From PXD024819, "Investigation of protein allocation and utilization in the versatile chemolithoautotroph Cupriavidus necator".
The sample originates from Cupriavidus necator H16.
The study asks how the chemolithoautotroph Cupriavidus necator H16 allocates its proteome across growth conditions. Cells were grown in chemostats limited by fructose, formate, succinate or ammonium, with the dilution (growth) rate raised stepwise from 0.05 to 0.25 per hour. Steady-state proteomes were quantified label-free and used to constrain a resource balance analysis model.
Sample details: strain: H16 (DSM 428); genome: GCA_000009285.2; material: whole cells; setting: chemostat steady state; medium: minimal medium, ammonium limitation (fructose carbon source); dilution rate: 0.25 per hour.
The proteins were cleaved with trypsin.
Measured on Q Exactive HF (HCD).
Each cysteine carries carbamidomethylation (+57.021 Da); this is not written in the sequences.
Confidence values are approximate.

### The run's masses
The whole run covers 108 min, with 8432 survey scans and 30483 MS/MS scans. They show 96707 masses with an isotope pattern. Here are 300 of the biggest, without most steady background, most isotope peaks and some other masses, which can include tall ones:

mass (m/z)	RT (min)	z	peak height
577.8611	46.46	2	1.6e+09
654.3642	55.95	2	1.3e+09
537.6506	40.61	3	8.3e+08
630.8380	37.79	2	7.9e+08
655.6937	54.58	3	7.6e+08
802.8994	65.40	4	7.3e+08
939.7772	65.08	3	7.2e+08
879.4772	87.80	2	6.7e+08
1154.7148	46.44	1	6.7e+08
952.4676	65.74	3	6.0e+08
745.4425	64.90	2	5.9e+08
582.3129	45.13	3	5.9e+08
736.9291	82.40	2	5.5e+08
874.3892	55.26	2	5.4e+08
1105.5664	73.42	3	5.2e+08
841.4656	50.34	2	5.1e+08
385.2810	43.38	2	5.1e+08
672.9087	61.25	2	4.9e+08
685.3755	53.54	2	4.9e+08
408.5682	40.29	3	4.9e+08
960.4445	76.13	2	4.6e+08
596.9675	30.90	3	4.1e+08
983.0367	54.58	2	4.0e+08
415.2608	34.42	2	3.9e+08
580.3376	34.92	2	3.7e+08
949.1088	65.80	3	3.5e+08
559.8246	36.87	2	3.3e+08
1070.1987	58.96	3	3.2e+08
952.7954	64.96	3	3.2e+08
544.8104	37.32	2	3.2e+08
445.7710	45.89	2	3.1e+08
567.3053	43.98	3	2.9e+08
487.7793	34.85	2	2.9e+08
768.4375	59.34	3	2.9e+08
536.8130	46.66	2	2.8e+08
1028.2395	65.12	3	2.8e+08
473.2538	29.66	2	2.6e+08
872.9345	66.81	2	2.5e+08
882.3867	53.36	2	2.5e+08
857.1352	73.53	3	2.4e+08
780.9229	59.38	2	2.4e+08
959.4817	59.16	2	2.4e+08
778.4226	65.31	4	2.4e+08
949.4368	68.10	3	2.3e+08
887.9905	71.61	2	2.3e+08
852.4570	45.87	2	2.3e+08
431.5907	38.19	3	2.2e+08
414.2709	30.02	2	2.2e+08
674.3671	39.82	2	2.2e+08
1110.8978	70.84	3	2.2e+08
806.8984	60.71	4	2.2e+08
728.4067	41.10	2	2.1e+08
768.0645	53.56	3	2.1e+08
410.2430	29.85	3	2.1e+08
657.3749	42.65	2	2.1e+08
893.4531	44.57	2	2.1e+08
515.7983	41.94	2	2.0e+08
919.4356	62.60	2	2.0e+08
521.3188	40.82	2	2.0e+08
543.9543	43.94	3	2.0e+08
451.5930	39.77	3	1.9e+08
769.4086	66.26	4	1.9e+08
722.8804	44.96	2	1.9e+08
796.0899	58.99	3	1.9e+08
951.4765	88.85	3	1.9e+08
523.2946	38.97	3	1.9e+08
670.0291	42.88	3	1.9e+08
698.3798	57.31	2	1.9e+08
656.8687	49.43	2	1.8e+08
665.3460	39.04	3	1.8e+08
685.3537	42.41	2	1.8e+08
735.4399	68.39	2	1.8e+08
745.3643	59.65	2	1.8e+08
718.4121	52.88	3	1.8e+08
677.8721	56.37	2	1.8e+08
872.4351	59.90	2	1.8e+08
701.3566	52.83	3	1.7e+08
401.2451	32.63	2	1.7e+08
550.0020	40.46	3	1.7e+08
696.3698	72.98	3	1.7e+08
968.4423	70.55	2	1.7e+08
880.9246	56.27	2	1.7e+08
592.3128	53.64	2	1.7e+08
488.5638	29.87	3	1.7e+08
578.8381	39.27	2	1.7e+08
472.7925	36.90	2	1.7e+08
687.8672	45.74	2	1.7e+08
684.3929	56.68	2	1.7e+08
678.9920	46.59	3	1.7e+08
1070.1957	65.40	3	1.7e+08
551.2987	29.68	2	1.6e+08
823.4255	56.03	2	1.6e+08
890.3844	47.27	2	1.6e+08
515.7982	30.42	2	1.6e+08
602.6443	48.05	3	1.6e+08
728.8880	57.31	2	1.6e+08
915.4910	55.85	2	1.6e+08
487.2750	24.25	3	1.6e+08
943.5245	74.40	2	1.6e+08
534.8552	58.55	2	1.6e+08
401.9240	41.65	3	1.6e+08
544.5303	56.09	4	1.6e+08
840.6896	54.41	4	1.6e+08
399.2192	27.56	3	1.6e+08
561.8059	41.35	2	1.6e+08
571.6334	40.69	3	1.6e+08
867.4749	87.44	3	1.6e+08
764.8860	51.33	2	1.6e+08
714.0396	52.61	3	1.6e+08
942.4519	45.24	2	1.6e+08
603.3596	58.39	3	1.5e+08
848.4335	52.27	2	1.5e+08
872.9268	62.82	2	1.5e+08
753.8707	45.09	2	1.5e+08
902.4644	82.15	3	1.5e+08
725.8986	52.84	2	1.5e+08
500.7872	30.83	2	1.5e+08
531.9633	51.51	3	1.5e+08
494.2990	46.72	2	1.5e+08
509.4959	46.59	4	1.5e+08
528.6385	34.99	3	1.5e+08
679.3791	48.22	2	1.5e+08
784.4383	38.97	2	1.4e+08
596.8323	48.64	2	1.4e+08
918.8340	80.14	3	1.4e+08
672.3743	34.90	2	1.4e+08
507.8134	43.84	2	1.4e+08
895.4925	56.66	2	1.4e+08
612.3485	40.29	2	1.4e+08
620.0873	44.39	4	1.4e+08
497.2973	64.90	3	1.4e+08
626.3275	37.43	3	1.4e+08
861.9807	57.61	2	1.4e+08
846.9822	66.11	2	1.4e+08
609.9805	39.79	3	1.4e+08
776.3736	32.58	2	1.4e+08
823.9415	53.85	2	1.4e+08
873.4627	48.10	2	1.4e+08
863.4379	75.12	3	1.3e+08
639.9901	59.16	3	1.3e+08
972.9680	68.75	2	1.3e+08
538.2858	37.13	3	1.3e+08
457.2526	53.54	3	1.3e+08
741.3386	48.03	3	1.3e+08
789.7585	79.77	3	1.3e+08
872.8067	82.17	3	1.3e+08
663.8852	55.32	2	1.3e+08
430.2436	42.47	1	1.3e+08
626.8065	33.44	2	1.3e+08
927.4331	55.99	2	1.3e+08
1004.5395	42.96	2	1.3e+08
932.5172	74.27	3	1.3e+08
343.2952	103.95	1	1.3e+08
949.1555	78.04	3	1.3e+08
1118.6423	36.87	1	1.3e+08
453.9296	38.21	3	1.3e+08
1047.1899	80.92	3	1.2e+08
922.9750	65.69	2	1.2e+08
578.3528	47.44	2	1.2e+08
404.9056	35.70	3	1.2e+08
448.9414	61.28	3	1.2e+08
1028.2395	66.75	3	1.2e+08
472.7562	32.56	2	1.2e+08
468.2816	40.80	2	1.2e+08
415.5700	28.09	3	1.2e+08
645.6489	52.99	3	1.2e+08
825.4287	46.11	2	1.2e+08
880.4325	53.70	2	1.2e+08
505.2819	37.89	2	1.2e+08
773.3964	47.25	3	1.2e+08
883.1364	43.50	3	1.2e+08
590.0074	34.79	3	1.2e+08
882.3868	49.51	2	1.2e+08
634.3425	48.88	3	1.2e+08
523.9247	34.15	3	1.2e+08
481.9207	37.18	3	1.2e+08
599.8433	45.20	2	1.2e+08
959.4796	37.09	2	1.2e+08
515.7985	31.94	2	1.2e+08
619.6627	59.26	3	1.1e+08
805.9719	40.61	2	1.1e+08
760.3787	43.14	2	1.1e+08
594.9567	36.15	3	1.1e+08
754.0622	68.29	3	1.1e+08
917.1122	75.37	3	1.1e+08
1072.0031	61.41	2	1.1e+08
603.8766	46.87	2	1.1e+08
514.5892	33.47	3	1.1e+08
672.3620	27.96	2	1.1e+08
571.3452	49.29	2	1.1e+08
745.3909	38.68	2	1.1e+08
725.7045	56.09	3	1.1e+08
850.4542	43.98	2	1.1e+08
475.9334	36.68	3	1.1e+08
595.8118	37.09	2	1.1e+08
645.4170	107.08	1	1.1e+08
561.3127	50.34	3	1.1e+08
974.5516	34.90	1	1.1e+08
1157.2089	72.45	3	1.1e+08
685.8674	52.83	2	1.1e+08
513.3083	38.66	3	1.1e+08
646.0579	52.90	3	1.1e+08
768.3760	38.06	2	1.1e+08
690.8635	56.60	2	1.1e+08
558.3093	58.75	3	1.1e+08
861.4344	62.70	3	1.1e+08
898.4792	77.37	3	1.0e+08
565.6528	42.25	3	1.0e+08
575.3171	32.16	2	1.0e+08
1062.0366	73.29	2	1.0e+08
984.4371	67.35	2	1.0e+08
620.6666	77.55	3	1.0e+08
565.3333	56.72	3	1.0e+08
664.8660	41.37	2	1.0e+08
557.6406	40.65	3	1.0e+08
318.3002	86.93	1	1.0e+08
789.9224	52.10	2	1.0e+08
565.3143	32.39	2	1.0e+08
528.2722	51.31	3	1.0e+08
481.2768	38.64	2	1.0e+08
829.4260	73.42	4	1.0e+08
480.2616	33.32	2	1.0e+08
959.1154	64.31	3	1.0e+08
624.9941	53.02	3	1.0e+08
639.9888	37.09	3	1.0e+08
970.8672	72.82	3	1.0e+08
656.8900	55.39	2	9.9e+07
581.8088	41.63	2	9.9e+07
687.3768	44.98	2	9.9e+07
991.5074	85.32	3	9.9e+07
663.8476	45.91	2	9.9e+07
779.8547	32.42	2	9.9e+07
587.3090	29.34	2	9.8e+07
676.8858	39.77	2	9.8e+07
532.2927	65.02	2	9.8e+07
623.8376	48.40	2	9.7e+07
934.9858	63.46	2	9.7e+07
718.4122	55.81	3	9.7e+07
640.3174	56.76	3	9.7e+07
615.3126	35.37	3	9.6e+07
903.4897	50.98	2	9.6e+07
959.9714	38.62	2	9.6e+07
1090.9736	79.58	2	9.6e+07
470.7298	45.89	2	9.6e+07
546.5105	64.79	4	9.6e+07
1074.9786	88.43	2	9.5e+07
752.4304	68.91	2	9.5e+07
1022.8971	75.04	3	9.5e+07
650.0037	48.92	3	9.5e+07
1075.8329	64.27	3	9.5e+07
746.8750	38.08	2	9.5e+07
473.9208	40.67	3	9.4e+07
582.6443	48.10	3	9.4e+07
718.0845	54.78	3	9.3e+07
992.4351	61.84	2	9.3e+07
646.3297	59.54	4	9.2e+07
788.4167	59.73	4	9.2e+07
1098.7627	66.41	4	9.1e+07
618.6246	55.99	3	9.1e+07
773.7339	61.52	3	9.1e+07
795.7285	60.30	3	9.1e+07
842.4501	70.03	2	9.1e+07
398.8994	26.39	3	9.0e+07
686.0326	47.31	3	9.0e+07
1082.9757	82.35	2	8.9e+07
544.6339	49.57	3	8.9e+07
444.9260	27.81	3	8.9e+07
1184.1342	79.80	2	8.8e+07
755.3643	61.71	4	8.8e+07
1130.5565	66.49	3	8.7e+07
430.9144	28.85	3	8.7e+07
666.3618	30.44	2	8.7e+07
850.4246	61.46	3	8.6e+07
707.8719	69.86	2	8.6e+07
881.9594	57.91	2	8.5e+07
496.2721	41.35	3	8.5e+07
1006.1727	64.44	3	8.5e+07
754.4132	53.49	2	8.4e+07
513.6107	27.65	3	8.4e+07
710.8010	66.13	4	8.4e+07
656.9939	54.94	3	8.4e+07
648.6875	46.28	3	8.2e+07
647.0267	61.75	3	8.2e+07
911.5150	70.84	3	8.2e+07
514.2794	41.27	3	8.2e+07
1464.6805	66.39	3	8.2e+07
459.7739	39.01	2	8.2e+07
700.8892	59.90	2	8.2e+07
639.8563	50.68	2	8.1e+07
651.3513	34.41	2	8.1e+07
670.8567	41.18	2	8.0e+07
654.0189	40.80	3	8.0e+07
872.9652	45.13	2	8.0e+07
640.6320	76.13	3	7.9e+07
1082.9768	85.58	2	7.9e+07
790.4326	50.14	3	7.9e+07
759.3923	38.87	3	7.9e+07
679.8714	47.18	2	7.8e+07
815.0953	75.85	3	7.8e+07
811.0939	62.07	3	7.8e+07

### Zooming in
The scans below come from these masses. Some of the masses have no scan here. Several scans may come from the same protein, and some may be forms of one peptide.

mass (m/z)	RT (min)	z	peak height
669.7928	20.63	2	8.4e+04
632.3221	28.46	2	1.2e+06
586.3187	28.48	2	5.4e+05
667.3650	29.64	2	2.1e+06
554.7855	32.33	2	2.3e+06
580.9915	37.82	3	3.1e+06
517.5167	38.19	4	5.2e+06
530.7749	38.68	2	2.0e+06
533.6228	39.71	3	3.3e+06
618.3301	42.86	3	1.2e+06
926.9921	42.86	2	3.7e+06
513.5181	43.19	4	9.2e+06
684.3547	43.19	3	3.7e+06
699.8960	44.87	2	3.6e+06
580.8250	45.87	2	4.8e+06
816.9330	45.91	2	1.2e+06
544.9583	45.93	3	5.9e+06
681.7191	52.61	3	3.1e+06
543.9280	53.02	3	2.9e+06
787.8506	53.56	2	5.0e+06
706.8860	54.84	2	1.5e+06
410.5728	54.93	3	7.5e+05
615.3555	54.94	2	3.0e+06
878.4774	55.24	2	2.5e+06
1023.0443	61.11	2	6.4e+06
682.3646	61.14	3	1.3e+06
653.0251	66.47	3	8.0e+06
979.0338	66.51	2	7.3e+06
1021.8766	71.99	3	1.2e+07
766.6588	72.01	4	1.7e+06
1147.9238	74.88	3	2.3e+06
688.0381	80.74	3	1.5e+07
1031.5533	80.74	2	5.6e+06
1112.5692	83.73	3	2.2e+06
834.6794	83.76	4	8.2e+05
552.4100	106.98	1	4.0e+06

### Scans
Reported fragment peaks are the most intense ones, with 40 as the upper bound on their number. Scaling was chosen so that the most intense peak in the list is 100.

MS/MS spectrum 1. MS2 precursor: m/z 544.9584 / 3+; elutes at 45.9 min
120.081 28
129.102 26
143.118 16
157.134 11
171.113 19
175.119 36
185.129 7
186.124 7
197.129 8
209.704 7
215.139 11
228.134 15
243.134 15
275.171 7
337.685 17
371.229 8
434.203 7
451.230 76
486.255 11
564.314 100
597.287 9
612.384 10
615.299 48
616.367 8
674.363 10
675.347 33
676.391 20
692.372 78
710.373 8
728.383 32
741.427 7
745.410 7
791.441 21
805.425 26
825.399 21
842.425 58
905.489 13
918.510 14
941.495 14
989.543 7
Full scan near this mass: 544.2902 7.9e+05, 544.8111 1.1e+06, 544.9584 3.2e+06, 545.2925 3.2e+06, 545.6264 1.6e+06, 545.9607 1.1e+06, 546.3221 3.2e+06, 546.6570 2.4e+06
Candidate: KLEDELNVQIFER
Assignment confidence: 0.99
Protein: LysR family transcriptional regulator (oxyR, Q0K736)
Assigned peaks: immonium F at 120.08 | y1 at 175.12 | int(LE-CO) at 215.14 | int(LN) at 228.13 | int(LE) at 243.13 | y5-H2O++ at 337.69 | b3 at 371.23 | y3-NH3 at 434.20 | y3 at 451.23 | b4 at 486.26 | y4 at 564.31 | b5-H2O at 597.29 | b5 at 615.30 | y5-H2O at 674.36 | y5-NH3 at 675.35 | y5 at 692.37 | b6-H2O at 710.37 | b6 at 728.38 | y6 at 791.44 | b7-NH3 at 825.40 | b7 at 842.43 | y7 at 905.49 | b8 at 941.50

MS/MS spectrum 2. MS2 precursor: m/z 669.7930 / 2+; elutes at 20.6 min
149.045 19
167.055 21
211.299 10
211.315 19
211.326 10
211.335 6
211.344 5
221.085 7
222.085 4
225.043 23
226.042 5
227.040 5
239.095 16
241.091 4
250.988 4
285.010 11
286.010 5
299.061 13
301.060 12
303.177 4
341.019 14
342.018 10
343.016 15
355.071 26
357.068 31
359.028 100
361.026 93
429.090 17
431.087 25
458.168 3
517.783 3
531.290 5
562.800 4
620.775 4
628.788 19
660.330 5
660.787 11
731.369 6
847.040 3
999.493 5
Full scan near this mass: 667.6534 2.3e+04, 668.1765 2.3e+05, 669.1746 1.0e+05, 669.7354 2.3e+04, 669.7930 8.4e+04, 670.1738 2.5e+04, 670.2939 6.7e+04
Candidate: QM[+15.9949]GM[+15.9949]QAELDGAR
Assignment confidence: 0.90
Protein: UDP-N-acetylglucosamine 1-carboxyvinyltransferase (murA, Q0K685)
Assigned peaks: y3 at 303.18 | y5 at 531.29 | y6 at 660.33 | precursor-H2O++ at 660.79 | y7 at 731.37

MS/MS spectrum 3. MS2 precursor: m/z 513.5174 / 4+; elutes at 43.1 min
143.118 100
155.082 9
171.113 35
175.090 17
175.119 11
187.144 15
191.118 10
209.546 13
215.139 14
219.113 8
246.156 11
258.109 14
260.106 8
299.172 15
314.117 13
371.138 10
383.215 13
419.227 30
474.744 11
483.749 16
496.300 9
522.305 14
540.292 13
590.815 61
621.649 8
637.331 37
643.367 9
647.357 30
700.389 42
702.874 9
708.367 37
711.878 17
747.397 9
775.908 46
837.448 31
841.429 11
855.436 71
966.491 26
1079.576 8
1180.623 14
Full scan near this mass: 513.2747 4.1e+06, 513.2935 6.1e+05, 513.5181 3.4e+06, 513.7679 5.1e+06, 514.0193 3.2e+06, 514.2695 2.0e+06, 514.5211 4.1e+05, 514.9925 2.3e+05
Candidate: GLQAMGAEITIEHGFIHAR
Assignment confidence: 0.99
Protein: UDP-N-acetylglucosamine 1-carboxyvinyltransferase (murA, Q0K685)
Assigned peaks: a2 at 143.12 | b2 at 171.11 | y1 at 175.12 | int(IT-CO) at 187.14 | int(IT) at 215.14 | y2 at 246.16 | int(GAE) at 258.11 | int(AMG) at 260.11 | b3 at 299.17 | y3 at 383.22 | y7++ at 419.23 | y8-H2O++ at 474.74 | y8++ at 483.75 | y4 at 496.30 | y9++ at 540.29 | y10++ at 590.82 | y5 at 643.37 | y11++ at 647.36 | y6 at 700.39 | y12-H2O++ at 702.87 | y12++ at 711.88 | y13++ at 747.40 | y14++ at 775.91 | y7 at 837.45 | y15++ at 841.43 | y8 at 966.49 | y9 at 1079.58 | y10 at 1180.62

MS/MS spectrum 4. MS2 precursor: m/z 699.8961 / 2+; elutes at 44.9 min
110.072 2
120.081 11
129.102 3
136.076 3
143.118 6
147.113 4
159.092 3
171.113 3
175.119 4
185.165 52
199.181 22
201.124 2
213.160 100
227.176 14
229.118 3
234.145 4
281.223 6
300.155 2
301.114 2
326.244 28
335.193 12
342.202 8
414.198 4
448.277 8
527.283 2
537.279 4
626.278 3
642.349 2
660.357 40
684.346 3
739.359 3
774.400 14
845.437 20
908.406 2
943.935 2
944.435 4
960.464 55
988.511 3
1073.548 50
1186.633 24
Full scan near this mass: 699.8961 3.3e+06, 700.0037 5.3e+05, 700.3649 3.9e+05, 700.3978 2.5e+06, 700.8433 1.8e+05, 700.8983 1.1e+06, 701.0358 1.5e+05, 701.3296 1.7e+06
Candidate: VLILDANPDITSK
Assignment confidence: 0.99
Protein: Flavocytochrome C (hcaD, Q0K5T8)
Assigned peaks: y1-H2O at 129.10 | y1 at 147.11 | a2 at 185.17 | int(LI-CO) at 199.18 | int(LD-CO) at 201.12 | b2 at 213.16 | int(LI) at 227.18 | int(LD) at 229.12 | y2 at 234.15 | int(LDA) at 300.16 | int(DAN) at 301.11 | b3 at 326.24 | y3 at 335.19 | int(ILD) at 342.20 | int(LDAN) at 414.20 | y4 at 448.28 | y10++ at 537.28 | y6-H2O at 642.35 | y6 at 660.36 | y7 at 774.40 | y8 at 845.44 | y9 at 960.46 | y10 at 1073.55 | y11 at 1186.63

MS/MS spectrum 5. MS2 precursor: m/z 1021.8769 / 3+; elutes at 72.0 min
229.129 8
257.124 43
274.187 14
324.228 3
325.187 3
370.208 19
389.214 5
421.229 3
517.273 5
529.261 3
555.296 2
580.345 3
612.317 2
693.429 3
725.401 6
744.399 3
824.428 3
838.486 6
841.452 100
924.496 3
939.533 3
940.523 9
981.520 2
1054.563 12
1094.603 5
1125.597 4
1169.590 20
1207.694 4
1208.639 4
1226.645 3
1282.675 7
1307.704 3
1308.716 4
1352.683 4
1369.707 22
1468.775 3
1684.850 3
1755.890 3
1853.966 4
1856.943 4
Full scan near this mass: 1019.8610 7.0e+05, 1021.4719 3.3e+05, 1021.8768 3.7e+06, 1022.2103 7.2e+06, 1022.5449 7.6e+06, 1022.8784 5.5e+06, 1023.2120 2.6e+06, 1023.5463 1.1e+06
Candidate: NAALPILCAGLLTADTVSLDNVPNLQDVR
Assignment confidence: 0.99
Protein: UDP-N-acetylglucosamine 1-carboxyvinyltransferase (murA, Q0K685)
Assigned peaks: a3 at 229.13 | b3 at 257.12 | y2 at 274.19 | int(LPI) at 324.23 | int(PNL) at 325.19 | b4 at 370.21 | y3 at 389.21 | y7++ at 421.23 | y4 at 517.27 | int(PILCA) at 555.30 | b6 at 580.35 | int(PILCAG) at 612.32 | b7 at 693.43 | y6 at 744.40 | y7-NH3 at 824.43 | y7 at 841.45 | b9 at 924.50 | y8 at 940.52 | b10 at 981.52 | y9 at 1054.56 | b11 at 1094.60 | y10 at 1169.59 | b12 at 1207.69 | y11 at 1282.68 | y12-NH3 at 1352.68 | y12 at 1369.71 | y13 at 1468.78 | y15 at 1684.85 | y16 at 1755.89 | y17 at 1856.94

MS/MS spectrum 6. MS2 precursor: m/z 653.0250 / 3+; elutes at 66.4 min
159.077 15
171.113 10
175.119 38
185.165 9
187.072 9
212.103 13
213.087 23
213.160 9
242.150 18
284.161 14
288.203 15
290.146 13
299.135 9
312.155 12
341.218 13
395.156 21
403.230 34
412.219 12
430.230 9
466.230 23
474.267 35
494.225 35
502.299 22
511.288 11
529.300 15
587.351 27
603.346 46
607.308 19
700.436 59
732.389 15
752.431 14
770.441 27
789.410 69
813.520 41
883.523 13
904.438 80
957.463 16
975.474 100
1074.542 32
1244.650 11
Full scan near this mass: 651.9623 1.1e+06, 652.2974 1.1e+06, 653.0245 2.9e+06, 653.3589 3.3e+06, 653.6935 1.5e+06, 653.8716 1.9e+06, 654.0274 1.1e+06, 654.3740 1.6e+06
Candidate: ASASLVIAGLVADGETVIDR
Assignment confidence: 0.99
Protein: UDP-N-acetylglucosamine 1-carboxyvinyltransferase (murA, Q0K685)
Assigned peaks: b2 at 159.08 | int(GL) at 171.11 | y1 at 175.12 | int(LV-CO) at 185.17 | int(AD) at 187.07 | b3-H2O at 212.10 | int(LV) at 213.16 | int(IAG) at 242.15 | y2 at 290.15 | b4-H2O at 299.14 | int(VIAG) at 341.22 | y3 at 403.23 | b5-H2O at 412.22 | b5 at 430.23 | y4 at 502.30 | b6-H2O at 511.29 | b6 at 529.30 | y5 at 603.35 | y6 at 732.39 | b9-H2O at 752.43 | b9 at 770.44 | y7 at 789.41 | b10 at 883.52 | y8 at 904.44 | y9-H2O at 957.46 | y9 at 975.47 | y10 at 1074.54 | y12 at 1244.65

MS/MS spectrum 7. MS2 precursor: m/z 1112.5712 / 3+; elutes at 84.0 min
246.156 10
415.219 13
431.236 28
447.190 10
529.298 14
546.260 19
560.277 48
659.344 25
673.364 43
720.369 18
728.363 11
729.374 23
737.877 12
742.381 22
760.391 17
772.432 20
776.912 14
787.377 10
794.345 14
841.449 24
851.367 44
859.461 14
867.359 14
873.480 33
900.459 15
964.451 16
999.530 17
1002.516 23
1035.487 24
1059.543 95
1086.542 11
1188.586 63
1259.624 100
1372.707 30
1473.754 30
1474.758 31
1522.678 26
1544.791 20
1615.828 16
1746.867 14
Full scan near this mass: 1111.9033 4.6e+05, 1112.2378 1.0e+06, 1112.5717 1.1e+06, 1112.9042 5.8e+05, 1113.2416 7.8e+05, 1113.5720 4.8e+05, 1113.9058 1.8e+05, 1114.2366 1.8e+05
Candidate: VVTDMITVTGTENLLMAATLAEGETVLENAAR at M+2
Assignment confidence: 0.99
Protein: UDP-N-acetylglucosamine 1-carboxyvinyltransferase (murA, Q0K685)
Assigned peaks: y2 at 246.16 | b4 at 415.22 | y4 at 431.24 | int(VTDM) at 447.19 | b5 at 546.26 | y5 at 560.28 | b6 at 659.34 | y6 at 673.36 | b7-H2O at 742.38 | b7 at 760.39 | y7 at 772.43 | b8-H2O at 841.45 | b8 at 859.46 | y8 at 873.48 | y9 at 1002.52 | y10 at 1059.54 | y11 at 1188.59 | y12 at 1259.62 | y13 at 1372.71 | y14 at 1473.75 | b14 at 1474.76 | y15 at 1544.79 | y16 at 1615.83 | y17 at 1746.87

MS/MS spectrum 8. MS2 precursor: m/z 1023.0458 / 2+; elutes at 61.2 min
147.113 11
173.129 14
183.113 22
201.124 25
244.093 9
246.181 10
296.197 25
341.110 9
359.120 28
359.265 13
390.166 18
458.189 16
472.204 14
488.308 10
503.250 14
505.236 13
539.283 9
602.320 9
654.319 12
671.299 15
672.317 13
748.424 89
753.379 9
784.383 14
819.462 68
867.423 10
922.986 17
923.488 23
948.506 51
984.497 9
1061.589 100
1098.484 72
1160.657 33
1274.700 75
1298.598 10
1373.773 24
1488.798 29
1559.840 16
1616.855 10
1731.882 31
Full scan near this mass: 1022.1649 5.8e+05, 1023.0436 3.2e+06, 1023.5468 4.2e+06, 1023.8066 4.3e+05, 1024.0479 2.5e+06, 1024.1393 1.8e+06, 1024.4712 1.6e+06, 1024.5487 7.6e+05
Candidate: VTLN[+0.9840]GADVNVLEAPYELVK
Assignment confidence: 0.99
Protein: UDP-N-acetylglucosamine 1-carboxyvinyltransferase (murA, Q0K685)
Assigned peaks: y1 at 147.11 | a2 at 173.13 | b2-H2O at 183.11 | b2 at 201.12 | int(N[+0.9840]GA) at 244.09 | y2 at 246.18 | b3-H2O at 296.20 | int(N[+0.9840]GAD) at 359.12 | y3 at 359.27 | int(PYE) at 390.17 | y4 at 488.31 | int(PYEL) at 503.25 | b6-H2O at 539.28 | int(PYELV) at 602.32 | b7 at 672.32 | y6 at 748.42 | b8-H2O at 753.38 | y7 at 819.46 | b9-H2O at 867.42 | y17++ at 922.99 | y17++ 13C at 923.49 | y8 at 948.51 | b10 at 984.50 | y9 at 1061.59 | y10 at 1160.66 | y11 at 1274.70 | y12 at 1373.77 | y13 at 1488.80 | y14 at 1559.84 | y15 at 1616.86 | y16 at 1731.88

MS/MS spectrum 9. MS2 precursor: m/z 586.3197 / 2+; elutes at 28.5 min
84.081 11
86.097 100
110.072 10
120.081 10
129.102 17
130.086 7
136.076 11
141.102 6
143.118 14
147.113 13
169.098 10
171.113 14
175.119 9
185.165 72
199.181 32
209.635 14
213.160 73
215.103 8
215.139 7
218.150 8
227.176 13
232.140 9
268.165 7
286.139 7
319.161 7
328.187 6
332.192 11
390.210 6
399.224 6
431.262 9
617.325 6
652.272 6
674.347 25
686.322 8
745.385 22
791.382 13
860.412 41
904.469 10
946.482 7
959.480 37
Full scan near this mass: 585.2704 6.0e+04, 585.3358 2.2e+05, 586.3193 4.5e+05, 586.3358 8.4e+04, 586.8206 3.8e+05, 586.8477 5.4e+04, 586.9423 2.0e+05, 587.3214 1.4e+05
Candidate: VLVDAGADVNAK
Assignment confidence: 0.99
Protein: Ankyrin repeat domain-containing protein (arp4, Q0K334)
Assigned peaks: immonium K-NH3 at 84.08 | immonium L/I at 86.10 | y1-H2O at 129.10 | y1-NH3 at 130.09 | y1 at 147.11 | a2 at 185.17 | b2 at 213.16 | int(VD) at 215.10 | y2 at 218.15 | int(VDA) at 286.14 | int(LVD) at 328.19 | y3 at 332.19 | int(LVDA) at 399.22 | y4 at 431.26 | y6 at 617.33 | y7 at 674.35 | y8 at 745.39 | y9 at 860.41 | y10 at 959.48

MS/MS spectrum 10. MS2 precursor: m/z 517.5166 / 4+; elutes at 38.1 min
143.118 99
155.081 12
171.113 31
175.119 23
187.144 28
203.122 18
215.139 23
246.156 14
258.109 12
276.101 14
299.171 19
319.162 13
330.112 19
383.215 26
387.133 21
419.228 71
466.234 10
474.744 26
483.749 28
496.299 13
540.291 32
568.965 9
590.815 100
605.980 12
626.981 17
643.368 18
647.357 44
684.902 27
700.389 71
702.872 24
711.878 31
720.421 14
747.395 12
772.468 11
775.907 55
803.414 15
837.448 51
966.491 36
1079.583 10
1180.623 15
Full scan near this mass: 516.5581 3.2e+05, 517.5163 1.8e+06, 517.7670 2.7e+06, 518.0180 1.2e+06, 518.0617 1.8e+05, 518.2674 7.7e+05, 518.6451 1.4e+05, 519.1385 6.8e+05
Relative to scan 3, this peptide measures about 16.00 Da heavier. The peaks in common include that scan's y9, y9++, y10, y10++, y11++, y12++, y13++ and y14++.
Candidate: GLQAM[+15.9949]GAEITIEHGFIHAR
Assignment confidence: 0.99
Protein: UDP-N-acetylglucosamine 1-carboxyvinyltransferase (murA, Q0K685)
Assigned peaks: a2 at 143.12 | b2 at 171.11 | y1 at 175.12 | int(IT-CO) at 187.14 | int(IT) at 215.14 | y2 at 246.16 | int(GAE) at 258.11 | int(AM[+15.9949]G) at 276.10 | b3 at 299.17 | y3 at 383.22 | y7++ at 419.23 | y8-H2O++ at 474.74 | y8++ at 483.75 | y4 at 496.30 | y9++ at 540.29 | y10++ at 590.82 | y5 at 643.37 | y11++ at 647.36 | y6 at 700.39 | y12-H2O++ at 702.87 | y12++ at 711.88 | y13++ at 747.40 | y14++ at 775.91 | y7 at 837.45 | y8 at 966.49 | y9 at 1079.58 | y10 at 1180.62

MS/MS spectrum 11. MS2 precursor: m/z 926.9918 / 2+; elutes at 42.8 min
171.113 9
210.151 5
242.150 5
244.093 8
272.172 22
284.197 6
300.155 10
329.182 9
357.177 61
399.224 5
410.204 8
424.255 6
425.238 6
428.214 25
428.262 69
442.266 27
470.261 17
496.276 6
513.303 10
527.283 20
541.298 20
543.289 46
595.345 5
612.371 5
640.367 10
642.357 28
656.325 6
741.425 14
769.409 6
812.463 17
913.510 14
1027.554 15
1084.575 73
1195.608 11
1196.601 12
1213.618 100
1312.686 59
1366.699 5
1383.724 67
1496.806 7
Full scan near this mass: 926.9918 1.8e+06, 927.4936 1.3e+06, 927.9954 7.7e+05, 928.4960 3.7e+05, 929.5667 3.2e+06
Candidate: LGADIAVEGNTAVVN[+0.9840]GVPR
Assignment confidence: 0.99
Protein: UDP-N-acetylglucosamine 1-carboxyvinyltransferase (murA, Q0K685)
Assigned peaks: b2 at 171.11 | b3 at 242.15 | int(GAD) at 244.09 | y2 at 272.17 | int(IAV) at 284.20 | int(ADI) at 300.16 | a4 at 329.18 | b4 at 357.18 | int(DIAV) at 399.22 | y4 at 428.26 | a5 at 442.27 | b5 at 470.26 | a6 at 513.30 | b6 at 541.30 | y5 at 543.29 | a7 at 612.37 | b7 at 640.37 | y6 at 642.36 | y7 at 741.43 | b8 at 769.41 | y8 at 812.46 | y9 at 913.51 | y10 at 1027.55 | y11 at 1084.58 | y12-H2O at 1195.61 | y12-NH3 at 1196.60 | y12 at 1213.62 | y13 at 1312.69 | y14-NH3 at 1366.70 | y14 at 1383.72 | y15 at 1496.81

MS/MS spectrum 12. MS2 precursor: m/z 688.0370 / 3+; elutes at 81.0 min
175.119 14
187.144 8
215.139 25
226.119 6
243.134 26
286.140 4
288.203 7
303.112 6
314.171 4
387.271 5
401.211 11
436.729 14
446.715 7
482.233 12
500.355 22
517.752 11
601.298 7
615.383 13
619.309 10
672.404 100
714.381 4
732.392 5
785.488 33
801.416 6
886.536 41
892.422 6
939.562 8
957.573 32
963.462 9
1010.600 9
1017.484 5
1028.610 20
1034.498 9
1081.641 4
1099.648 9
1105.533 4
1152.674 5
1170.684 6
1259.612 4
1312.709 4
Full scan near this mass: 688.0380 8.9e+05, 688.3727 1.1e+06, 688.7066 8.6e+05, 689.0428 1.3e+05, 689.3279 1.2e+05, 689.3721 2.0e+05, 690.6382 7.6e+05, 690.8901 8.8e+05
Candidate: IEAGTFLCAAAATLGDLVLR
Assignment confidence: 0.99
Protein: UDP-N-acetylglucosamine 1-carboxyvinyltransferase (murA, Q0K685)
Assigned peaks: y1 at 175.12 | a2 at 215.14 | b2 at 243.13 | int(LGD) at 286.14 | y2 at 288.20 | int(CAA) at 303.11 | b3 at 314.17 | y3 at 387.27 | y4 at 500.36 | b6-H2O at 601.30 | y5 at 615.38 | b6 at 619.31 | y6 at 672.40 | b7-H2O at 714.38 | b7 at 732.39 | y7 at 785.49 | y8 at 886.54 | b8 at 892.42 | y9-H2O at 939.56 | y9 at 957.57 | b9 at 963.46 | y10-H2O at 1010.60 | y10 at 1028.61 | b10 at 1034.50 | y11-H2O at 1081.64 | y11 at 1099.65 | b11 at 1105.53 | y12-H2O at 1152.67 | y12 at 1170.68 | b13-H2O at 1259.61 | y13-H2O at 1312.71

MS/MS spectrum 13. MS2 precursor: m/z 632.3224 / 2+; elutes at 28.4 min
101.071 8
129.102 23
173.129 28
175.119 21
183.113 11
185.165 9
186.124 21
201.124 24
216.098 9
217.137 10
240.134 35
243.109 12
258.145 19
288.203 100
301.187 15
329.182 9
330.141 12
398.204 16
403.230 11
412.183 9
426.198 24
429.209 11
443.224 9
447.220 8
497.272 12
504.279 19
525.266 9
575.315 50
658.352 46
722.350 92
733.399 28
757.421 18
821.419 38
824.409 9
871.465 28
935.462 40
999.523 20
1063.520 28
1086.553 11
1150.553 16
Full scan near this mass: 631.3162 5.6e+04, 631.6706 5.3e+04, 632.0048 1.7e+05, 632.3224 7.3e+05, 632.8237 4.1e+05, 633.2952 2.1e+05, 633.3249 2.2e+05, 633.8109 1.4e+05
Candidate: LSGANVM[+15.9949]ATDLR
Assignment confidence: 0.99
Protein: UDP-N-acetylglucosamine 1-carboxyvinyltransferase (murA, Q0K685)
Assigned peaks: a2 at 173.13 | y1 at 175.12 | b2-H2O at 183.11 | b2 at 201.12 | int(SGA) at 216.10 | b3-H2O at 240.13 | int(GAN) at 243.11 | b3 at 258.15 | y2 at 288.20 | a4 at 301.19 | b4 at 329.18 | int(SGAN) at 330.14 | y3 at 403.23 | b5-NH3 at 426.20 | b5 at 443.22 | y4 at 504.28 | b6-NH3 at 525.27 | y5 at 575.32 | y6-CH4SO at 658.35 | y6 at 722.35 | y7-CH4SO at 757.42 | y7 at 821.42 | y8-CH4SO at 871.47 | y8 at 935.46 | y10-CH4SO at 999.52 | y10 at 1063.52 | y11-CH4SO at 1086.55 | y11 at 1150.55

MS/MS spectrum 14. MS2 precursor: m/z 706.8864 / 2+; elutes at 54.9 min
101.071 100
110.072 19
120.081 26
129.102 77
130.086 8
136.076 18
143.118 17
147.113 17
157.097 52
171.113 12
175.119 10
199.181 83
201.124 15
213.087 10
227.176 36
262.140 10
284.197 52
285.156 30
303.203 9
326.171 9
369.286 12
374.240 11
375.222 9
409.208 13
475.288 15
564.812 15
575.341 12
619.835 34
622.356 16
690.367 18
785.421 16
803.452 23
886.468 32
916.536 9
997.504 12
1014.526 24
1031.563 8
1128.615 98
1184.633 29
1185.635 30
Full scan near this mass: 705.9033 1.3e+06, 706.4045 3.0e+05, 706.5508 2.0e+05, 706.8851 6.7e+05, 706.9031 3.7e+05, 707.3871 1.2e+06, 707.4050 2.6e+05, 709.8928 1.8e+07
Candidate: GVQPDILDTVLDK
Assignment confidence: 0.99
Protein: UDP-N-acetylglucosamine 1-carboxyvinyltransferase (murA, Q0K685)
Assigned peaks: immonium Q at 101.07 | a2 at 129.10 | y1-NH3 at 130.09 | y1 at 147.11 | b2 at 157.10 | int(TV) at 201.12 | int(PD) at 213.09 | y2 at 262.14 | b3 at 285.16 | int(PDI) at 326.17 | y3 at 375.22 | y10++ at 564.81 | y5 at 575.34 | y11-H2O++ at 619.84 | y6 at 690.37 | y7 at 803.45 | y8 at 916.54 | y9 at 1031.56 | y10 at 1128.62
Probably mixed in: LLGLQTYFTAGVK, charge 2, m/z 705.90; its peaks: b2 at 227.18 | b3 at 284.20 | y3 at 303.20 | y4 at 374.24 | y5 at 475.29 | y6 at 622.36 | y7 at 785.42 | y8 at 886.47 | y9 at 1014.53 | y11 at 1184.63

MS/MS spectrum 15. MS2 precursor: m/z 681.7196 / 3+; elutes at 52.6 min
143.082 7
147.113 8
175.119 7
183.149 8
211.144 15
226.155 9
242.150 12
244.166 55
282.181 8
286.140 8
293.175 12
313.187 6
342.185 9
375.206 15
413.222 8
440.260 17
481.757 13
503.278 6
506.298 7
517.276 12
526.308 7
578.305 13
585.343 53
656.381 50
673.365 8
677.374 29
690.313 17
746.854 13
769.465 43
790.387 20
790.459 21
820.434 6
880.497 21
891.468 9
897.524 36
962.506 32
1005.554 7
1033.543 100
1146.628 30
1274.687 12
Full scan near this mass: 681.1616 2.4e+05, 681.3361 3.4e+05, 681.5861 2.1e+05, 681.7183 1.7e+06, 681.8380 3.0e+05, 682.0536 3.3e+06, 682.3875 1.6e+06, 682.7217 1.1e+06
Candidate: AAANIHVIGDAIQIAPLMPK
Assignment confidence: 0.99
Protein: Flavocytochrome C (hcaD, Q0K5T8)
Assigned peaks: b2 at 143.08 | y1 at 147.11 | int(PL-CO) at 183.15 | int(PL) at 211.14 | y2-H2O at 226.16 | int(IQ) at 242.15 | y2 at 244.17 | int(IAP) at 282.18 | int(IGD) at 286.14 | y5++ at 293.18 | int(AIQ) at 313.19 | int(PLM) at 342.19 | y3 at 375.21 | int(APLM) at 413.22 | b10++ at 481.76 | b11++ at 517.28 | b6 at 578.31 | y5 at 585.34 | y6 at 656.38 | b7 at 677.37 | y7 at 769.47 | b8 at 790.46 | y8-NH3 at 880.50 | y8 at 897.52 | b10 at 962.51 | a11 at 1005.55 | b11 at 1033.54 | b12 at 1146.63 | b13 at 1274.69

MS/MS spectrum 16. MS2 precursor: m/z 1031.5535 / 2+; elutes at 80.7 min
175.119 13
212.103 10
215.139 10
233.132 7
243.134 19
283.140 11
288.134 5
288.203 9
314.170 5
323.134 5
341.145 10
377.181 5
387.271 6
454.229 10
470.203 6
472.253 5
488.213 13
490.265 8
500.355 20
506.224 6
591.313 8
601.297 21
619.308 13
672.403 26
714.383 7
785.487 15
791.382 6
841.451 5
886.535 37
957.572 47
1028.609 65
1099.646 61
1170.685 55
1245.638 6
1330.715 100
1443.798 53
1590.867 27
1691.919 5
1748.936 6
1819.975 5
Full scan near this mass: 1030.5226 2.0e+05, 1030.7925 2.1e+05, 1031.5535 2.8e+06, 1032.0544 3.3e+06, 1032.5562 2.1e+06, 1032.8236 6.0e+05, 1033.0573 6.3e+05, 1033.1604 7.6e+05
The same neutral mass as scan 12, at another charge and at about the same time. The peaks in common include that scan's y4, y6, y7, y8, y9, y10, y11 and y12.
Candidate: IEAGTFLCAAAATLGDLVLR
Assignment confidence: 0.99
Protein: UDP-N-acetylglucosamine 1-carboxyvinyltransferase (murA, Q0K685)
Assigned peaks: y1 at 175.12 | a2 at 215.14 | b2 at 243.13 | y2 at 288.20 | b3 at 314.17 | int(AGTF) at 377.18 | y3 at 387.27 | b5-H2O at 454.23 | y4 at 500.36 | a6 at 591.31 | b6-H2O at 601.30 | b6 at 619.31 | y6 at 672.40 | b7-H2O at 714.38 | y7 at 785.49 | y8 at 886.54 | y9 at 957.57 | y10 at 1028.61 | y11 at 1099.65 | y12 at 1170.69 | y13 at 1330.72 | y14 at 1443.80 | y15 at 1590.87 | y16 at 1691.92 | y17 at 1748.94 | y18 at 1819.98

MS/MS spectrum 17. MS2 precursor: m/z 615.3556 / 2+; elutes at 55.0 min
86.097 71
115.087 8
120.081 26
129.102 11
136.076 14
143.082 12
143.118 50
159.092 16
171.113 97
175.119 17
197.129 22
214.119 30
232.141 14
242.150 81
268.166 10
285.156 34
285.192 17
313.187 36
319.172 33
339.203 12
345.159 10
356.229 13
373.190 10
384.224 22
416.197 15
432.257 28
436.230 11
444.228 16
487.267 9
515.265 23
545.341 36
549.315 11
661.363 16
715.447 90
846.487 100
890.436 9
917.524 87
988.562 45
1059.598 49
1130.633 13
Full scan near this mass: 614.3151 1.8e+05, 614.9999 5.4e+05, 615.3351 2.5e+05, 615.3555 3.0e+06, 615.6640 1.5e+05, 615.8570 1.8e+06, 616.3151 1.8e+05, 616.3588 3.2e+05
Candidate: VAAAAMVALLSGR
Assignment confidence: 0.99
Protein: Flavocytochrome C (hcaD, Q0K5T8)
Assigned peaks: immonium L/I at 86.10 | int(AA-CO) at 115.09 | int(AA) at 143.08 | a2 at 143.12 | b2 at 171.11 | y1 at 175.12 | int(AAA) at 214.12 | y2 at 232.14 | b3 at 242.15 | int(AAAA) at 285.16 | a4 at 285.19 | b4 at 313.19 | y3 at 319.17 | int(AAAM) at 345.16 | a5 at 356.23 | int(AAMV) at 373.19 | b5 at 384.22 | y4 at 432.26 | a6 at 487.27 | b6 at 515.27 | y5 at 545.34 | y7 at 715.45 | y8 at 846.49 | y9 at 917.52 | y10 at 988.56 | y11 at 1059.60 | y12 at 1130.63

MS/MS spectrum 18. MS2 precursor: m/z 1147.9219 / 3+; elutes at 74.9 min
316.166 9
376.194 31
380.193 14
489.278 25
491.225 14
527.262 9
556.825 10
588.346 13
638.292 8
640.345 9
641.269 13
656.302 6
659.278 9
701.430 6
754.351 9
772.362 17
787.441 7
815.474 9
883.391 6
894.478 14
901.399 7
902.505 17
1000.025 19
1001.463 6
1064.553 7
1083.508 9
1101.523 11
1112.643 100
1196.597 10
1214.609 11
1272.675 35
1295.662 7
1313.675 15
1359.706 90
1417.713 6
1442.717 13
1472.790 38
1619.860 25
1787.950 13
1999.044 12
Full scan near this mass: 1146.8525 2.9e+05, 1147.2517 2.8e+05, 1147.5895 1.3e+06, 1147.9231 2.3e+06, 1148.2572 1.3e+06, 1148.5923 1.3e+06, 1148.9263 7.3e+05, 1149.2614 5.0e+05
Candidate: EWSGQAIEVTLVEPNPAFISCPLSNLVLGGSR at M+1
Assignment confidence: 0.90
Assigned peaks: int(PAF) at 316.17 | y4 at 376.19 | int(PNPA) at 380.19 | y5 at 489.28 | int(PNPAF) at 527.26 | y11++ at 556.83 | y6 at 588.35 | int(PNPAFI) at 640.35 | b6-H2O at 641.27 | b6 at 659.28 | y7 at 701.43 | b7-H2O at 754.35 | b7 at 772.36 | y8 at 815.47 | b8-H2O at 883.39 | y17++ at 894.48 | b8 at 901.40 | y9 at 902.51 | y19++ at 1000.03 | y20++ at 1064.55 | b10-H2O at 1083.51 | b10 at 1101.52 | y11 at 1112.64 | b11-H2O at 1196.60 | b11 at 1214.61 | y12 at 1272.68 | b12-H2O at 1295.66 | b12 at 1313.68 | y13 at 1359.71 | b13 at 1442.72 | y14 at 1472.79 | y15 at 1619.86 | y17 at 1787.95 | y19 at 1999.04

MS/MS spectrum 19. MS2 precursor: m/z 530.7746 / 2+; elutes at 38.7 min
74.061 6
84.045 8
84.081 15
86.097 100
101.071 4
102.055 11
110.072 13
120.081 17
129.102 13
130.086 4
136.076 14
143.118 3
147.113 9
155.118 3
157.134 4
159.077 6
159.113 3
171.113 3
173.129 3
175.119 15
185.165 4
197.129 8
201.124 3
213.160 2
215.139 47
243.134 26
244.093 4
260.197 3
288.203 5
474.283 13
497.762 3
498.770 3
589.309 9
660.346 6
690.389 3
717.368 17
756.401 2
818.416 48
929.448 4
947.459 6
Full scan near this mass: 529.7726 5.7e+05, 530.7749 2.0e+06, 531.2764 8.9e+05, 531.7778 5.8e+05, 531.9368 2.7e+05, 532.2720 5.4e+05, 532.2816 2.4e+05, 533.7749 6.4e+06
Candidate: LETGADWIR
Assignment confidence: 0.99
Protein: UDP-N-acetylglucosamine 1-carboxyvinyltransferase (murA, Q0K685)
Assigned peaks: immonium T at 74.06 | immonium E-H2O at 84.05 | immonium L/I at 86.10 | immonium E at 102.06 | int(TG) at 159.08 | y1 at 175.12 | a2 at 215.14 | b2 at 243.13 | int(GAD) at 244.09 | y2 at 288.20 | y3 at 474.28 | y4 at 589.31 | y5 at 660.35 | y6 at 717.37 | y7 at 818.42 | y8-H2O at 929.45 | y8 at 947.46

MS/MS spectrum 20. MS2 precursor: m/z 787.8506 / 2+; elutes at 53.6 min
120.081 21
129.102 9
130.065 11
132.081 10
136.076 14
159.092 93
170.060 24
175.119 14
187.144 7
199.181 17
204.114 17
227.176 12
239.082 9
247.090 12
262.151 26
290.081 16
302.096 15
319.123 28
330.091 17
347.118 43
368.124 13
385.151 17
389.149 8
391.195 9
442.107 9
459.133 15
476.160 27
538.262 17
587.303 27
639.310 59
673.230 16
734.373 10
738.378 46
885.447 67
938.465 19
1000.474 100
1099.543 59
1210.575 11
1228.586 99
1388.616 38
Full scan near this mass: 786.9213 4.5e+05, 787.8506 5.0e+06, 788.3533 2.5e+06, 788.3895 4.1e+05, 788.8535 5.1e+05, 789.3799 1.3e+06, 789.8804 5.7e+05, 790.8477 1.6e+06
Candidate: WCEVDFVTFESR
Assignment confidence: 0.99
Protein: Flavocytochrome C (hcaD, Q0K5T8)
Assigned peaks: immonium F at 120.08 | immonium W at 159.09 | y1 at 175.12 | y2 at 262.15 | int(CE) at 290.08 | a2 at 319.12 | b2 at 347.12 | int(CEV) at 389.15 | y3 at 391.20 | b3 at 476.16 | y4 at 538.26 | y5 at 639.31 | y6 at 738.38 | y7 at 885.45 | y8 at 1000.47 | y9 at 1099.54 | y10-H2O at 1210.58 | y10 at 1228.59 | y11 at 1388.62

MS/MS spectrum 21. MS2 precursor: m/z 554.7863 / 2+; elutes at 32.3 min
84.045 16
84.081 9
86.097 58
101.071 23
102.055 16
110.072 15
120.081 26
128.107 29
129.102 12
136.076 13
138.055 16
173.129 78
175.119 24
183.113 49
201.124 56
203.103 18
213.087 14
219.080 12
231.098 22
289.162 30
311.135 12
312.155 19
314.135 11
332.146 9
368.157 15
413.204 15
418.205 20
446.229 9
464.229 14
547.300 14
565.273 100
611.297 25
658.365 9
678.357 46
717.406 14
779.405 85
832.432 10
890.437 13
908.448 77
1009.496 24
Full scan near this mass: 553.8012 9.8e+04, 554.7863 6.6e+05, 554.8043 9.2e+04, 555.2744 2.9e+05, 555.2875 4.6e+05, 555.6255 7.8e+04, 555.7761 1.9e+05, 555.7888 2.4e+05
Candidate: VTETIFENR
Assignment confidence: 0.99
Protein: UDP-N-acetylglucosamine 1-carboxyvinyltransferase (murA, Q0K685)
Assigned peaks: immonium E-H2O at 84.05 | immonium L/I at 86.10 | immonium E at 102.06 | immonium F at 120.08 | a2 at 173.13 | y1 at 175.12 | b2-H2O at 183.11 | b2 at 201.12 | int(TE-CO) at 203.10 | int(TE-H2O) at 213.09 | int(TE) at 231.10 | y2 at 289.16 | b3-H2O at 312.16 | int(TET-H2O) at 314.14 | int(TET) at 332.15 | b4-H2O at 413.20 | y3 at 418.21 | y4 at 565.27 | y5 at 678.36 | y6 at 779.41 | y7-H2O at 890.44 | y7 at 908.45 | y8 at 1009.50

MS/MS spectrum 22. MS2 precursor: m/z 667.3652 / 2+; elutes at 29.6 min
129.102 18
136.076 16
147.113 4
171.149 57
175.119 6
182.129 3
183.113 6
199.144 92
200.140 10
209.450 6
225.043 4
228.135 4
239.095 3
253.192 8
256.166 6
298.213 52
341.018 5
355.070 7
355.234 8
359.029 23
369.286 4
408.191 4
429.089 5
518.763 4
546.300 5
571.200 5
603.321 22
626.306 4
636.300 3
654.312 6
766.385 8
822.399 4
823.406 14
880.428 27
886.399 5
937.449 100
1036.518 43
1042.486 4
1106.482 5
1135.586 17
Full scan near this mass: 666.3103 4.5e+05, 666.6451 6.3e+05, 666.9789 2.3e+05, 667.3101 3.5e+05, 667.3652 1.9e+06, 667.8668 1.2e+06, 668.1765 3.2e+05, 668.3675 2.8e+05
Candidate: VVVVGGGYGGATAAR
Assignment confidence: 0.99
Protein: Flavocytochrome C (hcaD, Q0K5T8)
Assigned peaks: immonium Y at 136.08 | a2 at 171.15 | y1 at 175.12 | b2 at 199.14 | int(VVG) at 256.17 | b3 at 298.21 | int(VVVG) at 355.23 | y12++ at 518.76 | y6 at 546.30 | y7 at 603.32 | y8 at 766.39 | y9 at 823.41 | y10 at 880.43 | y11 at 937.45 | y12 at 1036.52 | y13 at 1135.59
Probably mixed in: QVGYSYDINM[+15.9949]K, charge 2, m/z 667.31; its peaks: y1 at 147.11 | b2 at 228.14 | y3 at 408.19 | y5 at 636.30 | y7 at 886.40 | y9 at 1106.48

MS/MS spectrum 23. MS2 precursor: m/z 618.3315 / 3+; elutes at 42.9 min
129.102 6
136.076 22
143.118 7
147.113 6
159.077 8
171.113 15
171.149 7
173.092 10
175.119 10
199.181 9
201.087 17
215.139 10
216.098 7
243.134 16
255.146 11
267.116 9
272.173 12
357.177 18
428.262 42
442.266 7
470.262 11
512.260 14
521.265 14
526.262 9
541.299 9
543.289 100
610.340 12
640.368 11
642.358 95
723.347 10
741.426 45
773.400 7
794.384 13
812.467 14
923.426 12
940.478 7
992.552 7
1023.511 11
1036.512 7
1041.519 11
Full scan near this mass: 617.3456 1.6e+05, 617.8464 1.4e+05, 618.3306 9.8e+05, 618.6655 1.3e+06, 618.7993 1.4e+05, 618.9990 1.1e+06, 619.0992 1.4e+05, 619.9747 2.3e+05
Same neutral mass as scan 11, at another charge and at about the same time. Recurring here: scan 11's b6, b7, y2, y4, y5, y6, y7 and y8.
Candidate: LGADIAVEGNTAVVN[+0.9840]GVPR
Assignment confidence: 0.99
Protein: UDP-N-acetylglucosamine 1-carboxyvinyltransferase (murA, Q0K685)
Assigned peaks: a2 at 143.12 | b2 at 171.11 | int(TA) at 173.09 | y1 at 175.12 | int(NT) at 216.10 | y2-NH3 at 255.15 | y2 at 272.17 | b4 at 357.18 | y4 at 428.26 | a5 at 442.27 | b5 at 470.26 | y5-NH3 at 526.26 | b6 at 541.30 | y5 at 543.29 | b7 at 640.37 | y6 at 642.36 | y7 at 741.43 | y8 at 812.47 | b10 at 940.48 | b11-H2O at 1023.51 | b11 at 1041.52

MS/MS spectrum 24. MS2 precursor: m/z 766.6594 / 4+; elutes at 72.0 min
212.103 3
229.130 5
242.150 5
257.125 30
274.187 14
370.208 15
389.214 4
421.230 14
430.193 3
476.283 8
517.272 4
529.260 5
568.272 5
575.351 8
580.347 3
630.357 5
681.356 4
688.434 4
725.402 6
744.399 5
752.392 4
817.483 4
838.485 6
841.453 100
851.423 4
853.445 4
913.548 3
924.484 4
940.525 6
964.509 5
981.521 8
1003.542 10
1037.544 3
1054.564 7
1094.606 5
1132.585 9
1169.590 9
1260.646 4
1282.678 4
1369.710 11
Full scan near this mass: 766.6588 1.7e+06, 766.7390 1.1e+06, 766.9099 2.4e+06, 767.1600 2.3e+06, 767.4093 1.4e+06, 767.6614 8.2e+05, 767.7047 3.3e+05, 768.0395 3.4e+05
Same neutral mass as scan 5, at another charge and at about the same time. Recurring here: that scan's y6, y7, y7++, y8, y9, y10, y11 and y12.
Candidate: NAALPILCAGLLTADTVSLDNVPNLQDVR
Assignment confidence: 0.99
Protein: UDP-N-acetylglucosamine 1-carboxyvinyltransferase (murA, Q0K685)
Assigned peaks: int(PN) at 212.10 | a3 at 229.13 | int(LQ) at 242.15 | b3 at 257.13 | y2 at 274.19 | b4 at 370.21 | y3 at 389.21 | y7++ at 421.23 | int(SLDN) at 430.19 | y4 at 517.27 | int(PNLQD) at 568.27 | b6 at 580.35 | y5 at 630.36 | y6 at 744.40 | y7 at 841.45 | y8 at 940.53 | b10 at 981.52 | y9-NH3 at 1037.54 | y9 at 1054.56 | b11 at 1094.61 | y10 at 1169.59 | y11 at 1282.68 | y12 at 1369.71
Probably mixed in: ATPQEAAALALQEGEEIVSLTR, charge 3, m/z 766.41; its peaks: y4 at 476.28 | y5 at 575.35 | y6 at 688.43 | y7 at 817.48 | b9 at 853.45 | b10 at 924.48 | y9 at 1003.54 | y10 at 1132.59 | y11 at 1260.65

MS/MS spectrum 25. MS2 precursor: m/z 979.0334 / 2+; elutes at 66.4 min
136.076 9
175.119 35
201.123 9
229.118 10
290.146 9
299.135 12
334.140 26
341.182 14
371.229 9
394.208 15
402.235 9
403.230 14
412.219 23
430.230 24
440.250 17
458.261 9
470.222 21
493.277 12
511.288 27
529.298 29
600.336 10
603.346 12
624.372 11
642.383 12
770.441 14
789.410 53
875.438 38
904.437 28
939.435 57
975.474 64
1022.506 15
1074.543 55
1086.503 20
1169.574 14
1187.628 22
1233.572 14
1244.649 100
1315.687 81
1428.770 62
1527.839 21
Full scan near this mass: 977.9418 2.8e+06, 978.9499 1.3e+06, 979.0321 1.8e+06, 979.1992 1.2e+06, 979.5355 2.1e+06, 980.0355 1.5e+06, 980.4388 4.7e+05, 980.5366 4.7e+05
Same neutral mass as scan 6, in a different charge state and at about the same time. Recurring here: scan 6's y2, y3, y5, y7, y8, y9, y10 and y12.
Candidate: ASASLVIAGLVADGETVIDR
Assignment confidence: 0.99
Protein: UDP-N-acetylglucosamine 1-carboxyvinyltransferase (murA, Q0K685)
Assigned peaks: y1 at 175.12 | int(SL) at 201.12 | int(ID) at 229.12 | y2 at 290.15 | b4-H2O at 299.14 | int(ASLV) at 371.23 | a5 at 402.24 | y3 at 403.23 | b5-H2O at 412.22 | b5 at 430.23 | b6-H2O at 511.29 | b6 at 529.30 | y5 at 603.35 | b7-H2O at 624.37 | b7 at 642.38 | b9 at 770.44 | y7 at 789.41 | y8 at 904.44 | y9 at 975.47 | y10 at 1074.54 | y11 at 1187.63 | y12 at 1244.65 | y13 at 1315.69 | y14 at 1428.77 | y15 at 1527.84

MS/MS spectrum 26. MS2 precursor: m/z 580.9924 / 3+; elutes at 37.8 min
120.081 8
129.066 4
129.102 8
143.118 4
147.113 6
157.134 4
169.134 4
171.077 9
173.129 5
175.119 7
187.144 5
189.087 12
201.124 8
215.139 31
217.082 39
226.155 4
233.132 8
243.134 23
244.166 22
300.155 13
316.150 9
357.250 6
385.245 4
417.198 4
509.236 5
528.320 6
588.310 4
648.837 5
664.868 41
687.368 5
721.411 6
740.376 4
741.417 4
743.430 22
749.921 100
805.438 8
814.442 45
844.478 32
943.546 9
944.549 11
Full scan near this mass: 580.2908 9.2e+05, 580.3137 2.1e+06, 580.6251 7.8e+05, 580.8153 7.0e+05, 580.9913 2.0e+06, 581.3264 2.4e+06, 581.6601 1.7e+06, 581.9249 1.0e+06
Candidate: IEGIGTDRLVVQGVER
Assignment confidence: 0.99
Protein: UDP-N-acetylglucosamine 1-carboxyvinyltransferase (murA, Q0K685)
Assigned peaks: y1 at 175.12 | int(TD-CO) at 189.09 | a2 at 215.14 | int(TD) at 217.08 | b2 at 243.13 | b3 at 300.16 | y9++ at 528.32 | y5 at 588.31 | y12++ at 664.87 | y13++ at 721.41 | y14++ at 749.92 | y15-H2O++ at 805.44 | y15++ at 814.44

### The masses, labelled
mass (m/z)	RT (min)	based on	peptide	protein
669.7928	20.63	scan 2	QM[+15.9949]GM[+15.9949]QAELDGAR	murA
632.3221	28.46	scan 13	LSGANVM[+15.9949]ATDLR	murA
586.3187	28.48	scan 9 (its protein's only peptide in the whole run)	VLVDAGADVNAK	arp4 (rests on one peptide)
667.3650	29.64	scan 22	VVVVGGGYGGATAAR	hcaD
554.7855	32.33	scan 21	VTETIFENR	murA
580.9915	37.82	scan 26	IEGIGTDRLVVQGVER	murA
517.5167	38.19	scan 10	GLQAM[+15.9949]GAEITIEHGFIHAR	murA
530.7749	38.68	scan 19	LETGADWIR	murA
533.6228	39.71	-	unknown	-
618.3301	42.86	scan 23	LGADIAVEGNTAVVN[+0.9840]GVPR	murA
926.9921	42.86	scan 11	LGADIAVEGNTAVVN[+0.9840]GVPR	murA
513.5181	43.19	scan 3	GLQAMGAEITIEHGFIHAR	murA
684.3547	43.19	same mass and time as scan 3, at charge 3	GLQAMGAEITIEHGFIHAR	murA
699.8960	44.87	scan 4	VLILDANPDITSK	hcaD
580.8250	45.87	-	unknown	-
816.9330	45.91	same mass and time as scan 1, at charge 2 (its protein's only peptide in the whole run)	KLEDELNVQIFER	oxyR (rests on one peptide)
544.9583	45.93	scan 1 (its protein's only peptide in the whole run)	KLEDELNVQIFER	oxyR (rests on one peptide)
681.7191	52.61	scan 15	AAANIHVIGDAIQIAPLMPK	hcaD
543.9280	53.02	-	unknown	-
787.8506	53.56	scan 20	WCEVDFVTFESR	hcaD
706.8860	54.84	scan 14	GVQPDILDTVLDK	murA
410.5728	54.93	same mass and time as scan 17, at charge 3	VAAAAMVALLSGR	hcaD
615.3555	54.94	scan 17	VAAAAMVALLSGR	hcaD
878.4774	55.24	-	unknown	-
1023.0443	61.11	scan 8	VTLN[+0.9840]GADVNVLEAPYELVK	murA
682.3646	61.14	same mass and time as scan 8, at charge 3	VTLN[+0.9840]GADVNVLEAPYELVK	murA
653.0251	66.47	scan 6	ASASLVIAGLVADGETVIDR	murA
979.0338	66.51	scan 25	ASASLVIAGLVADGETVIDR	murA
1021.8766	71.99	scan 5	NAALPILCAGLLTADTVSLDNVPNLQDVR	murA
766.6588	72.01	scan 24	NAALPILCAGLLTADTVSLDNVPNLQDVR	murA
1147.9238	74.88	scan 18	EWSGQAIEVTLVEPNPAFISCPLSNLVLGGSR at M+1	-
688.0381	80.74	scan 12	IEAGTFLCAAAATLGDLVLR	murA
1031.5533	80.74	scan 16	IEAGTFLCAAAATLGDLVLR	murA
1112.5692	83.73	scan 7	VVTDMITVTGTENLLMAATLAEGETVLENAAR at M+2	murA
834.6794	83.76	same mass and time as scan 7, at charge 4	VVTDMITVTGTENLLMAATLAEGETVLENAAR at M+2	murA
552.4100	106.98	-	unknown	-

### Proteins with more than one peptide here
- Scans 2, 3, 5, 6, 7, 8, 10, 11, 12, 13, 14, 16, 19, 21, 23, 24, 25 and 26: 13 peptides of UDP-N-acetylglucosamine 1-carboxyvinyltransferase (murA, Q0K685). These scans cover residues 23-51, 59-89, 129-147, 156-187, 205-220, 233-265, 273-281, 322-330 and 340-390 of its 416 residues.
- Scans 4, 15, 17, 20 and 22: 5 peptides of Flavocytochrome C (hcaD, Q0K5T8). These scans cover residues 31-45, 213-225, 296-327 and 338-350 of its 421 residues.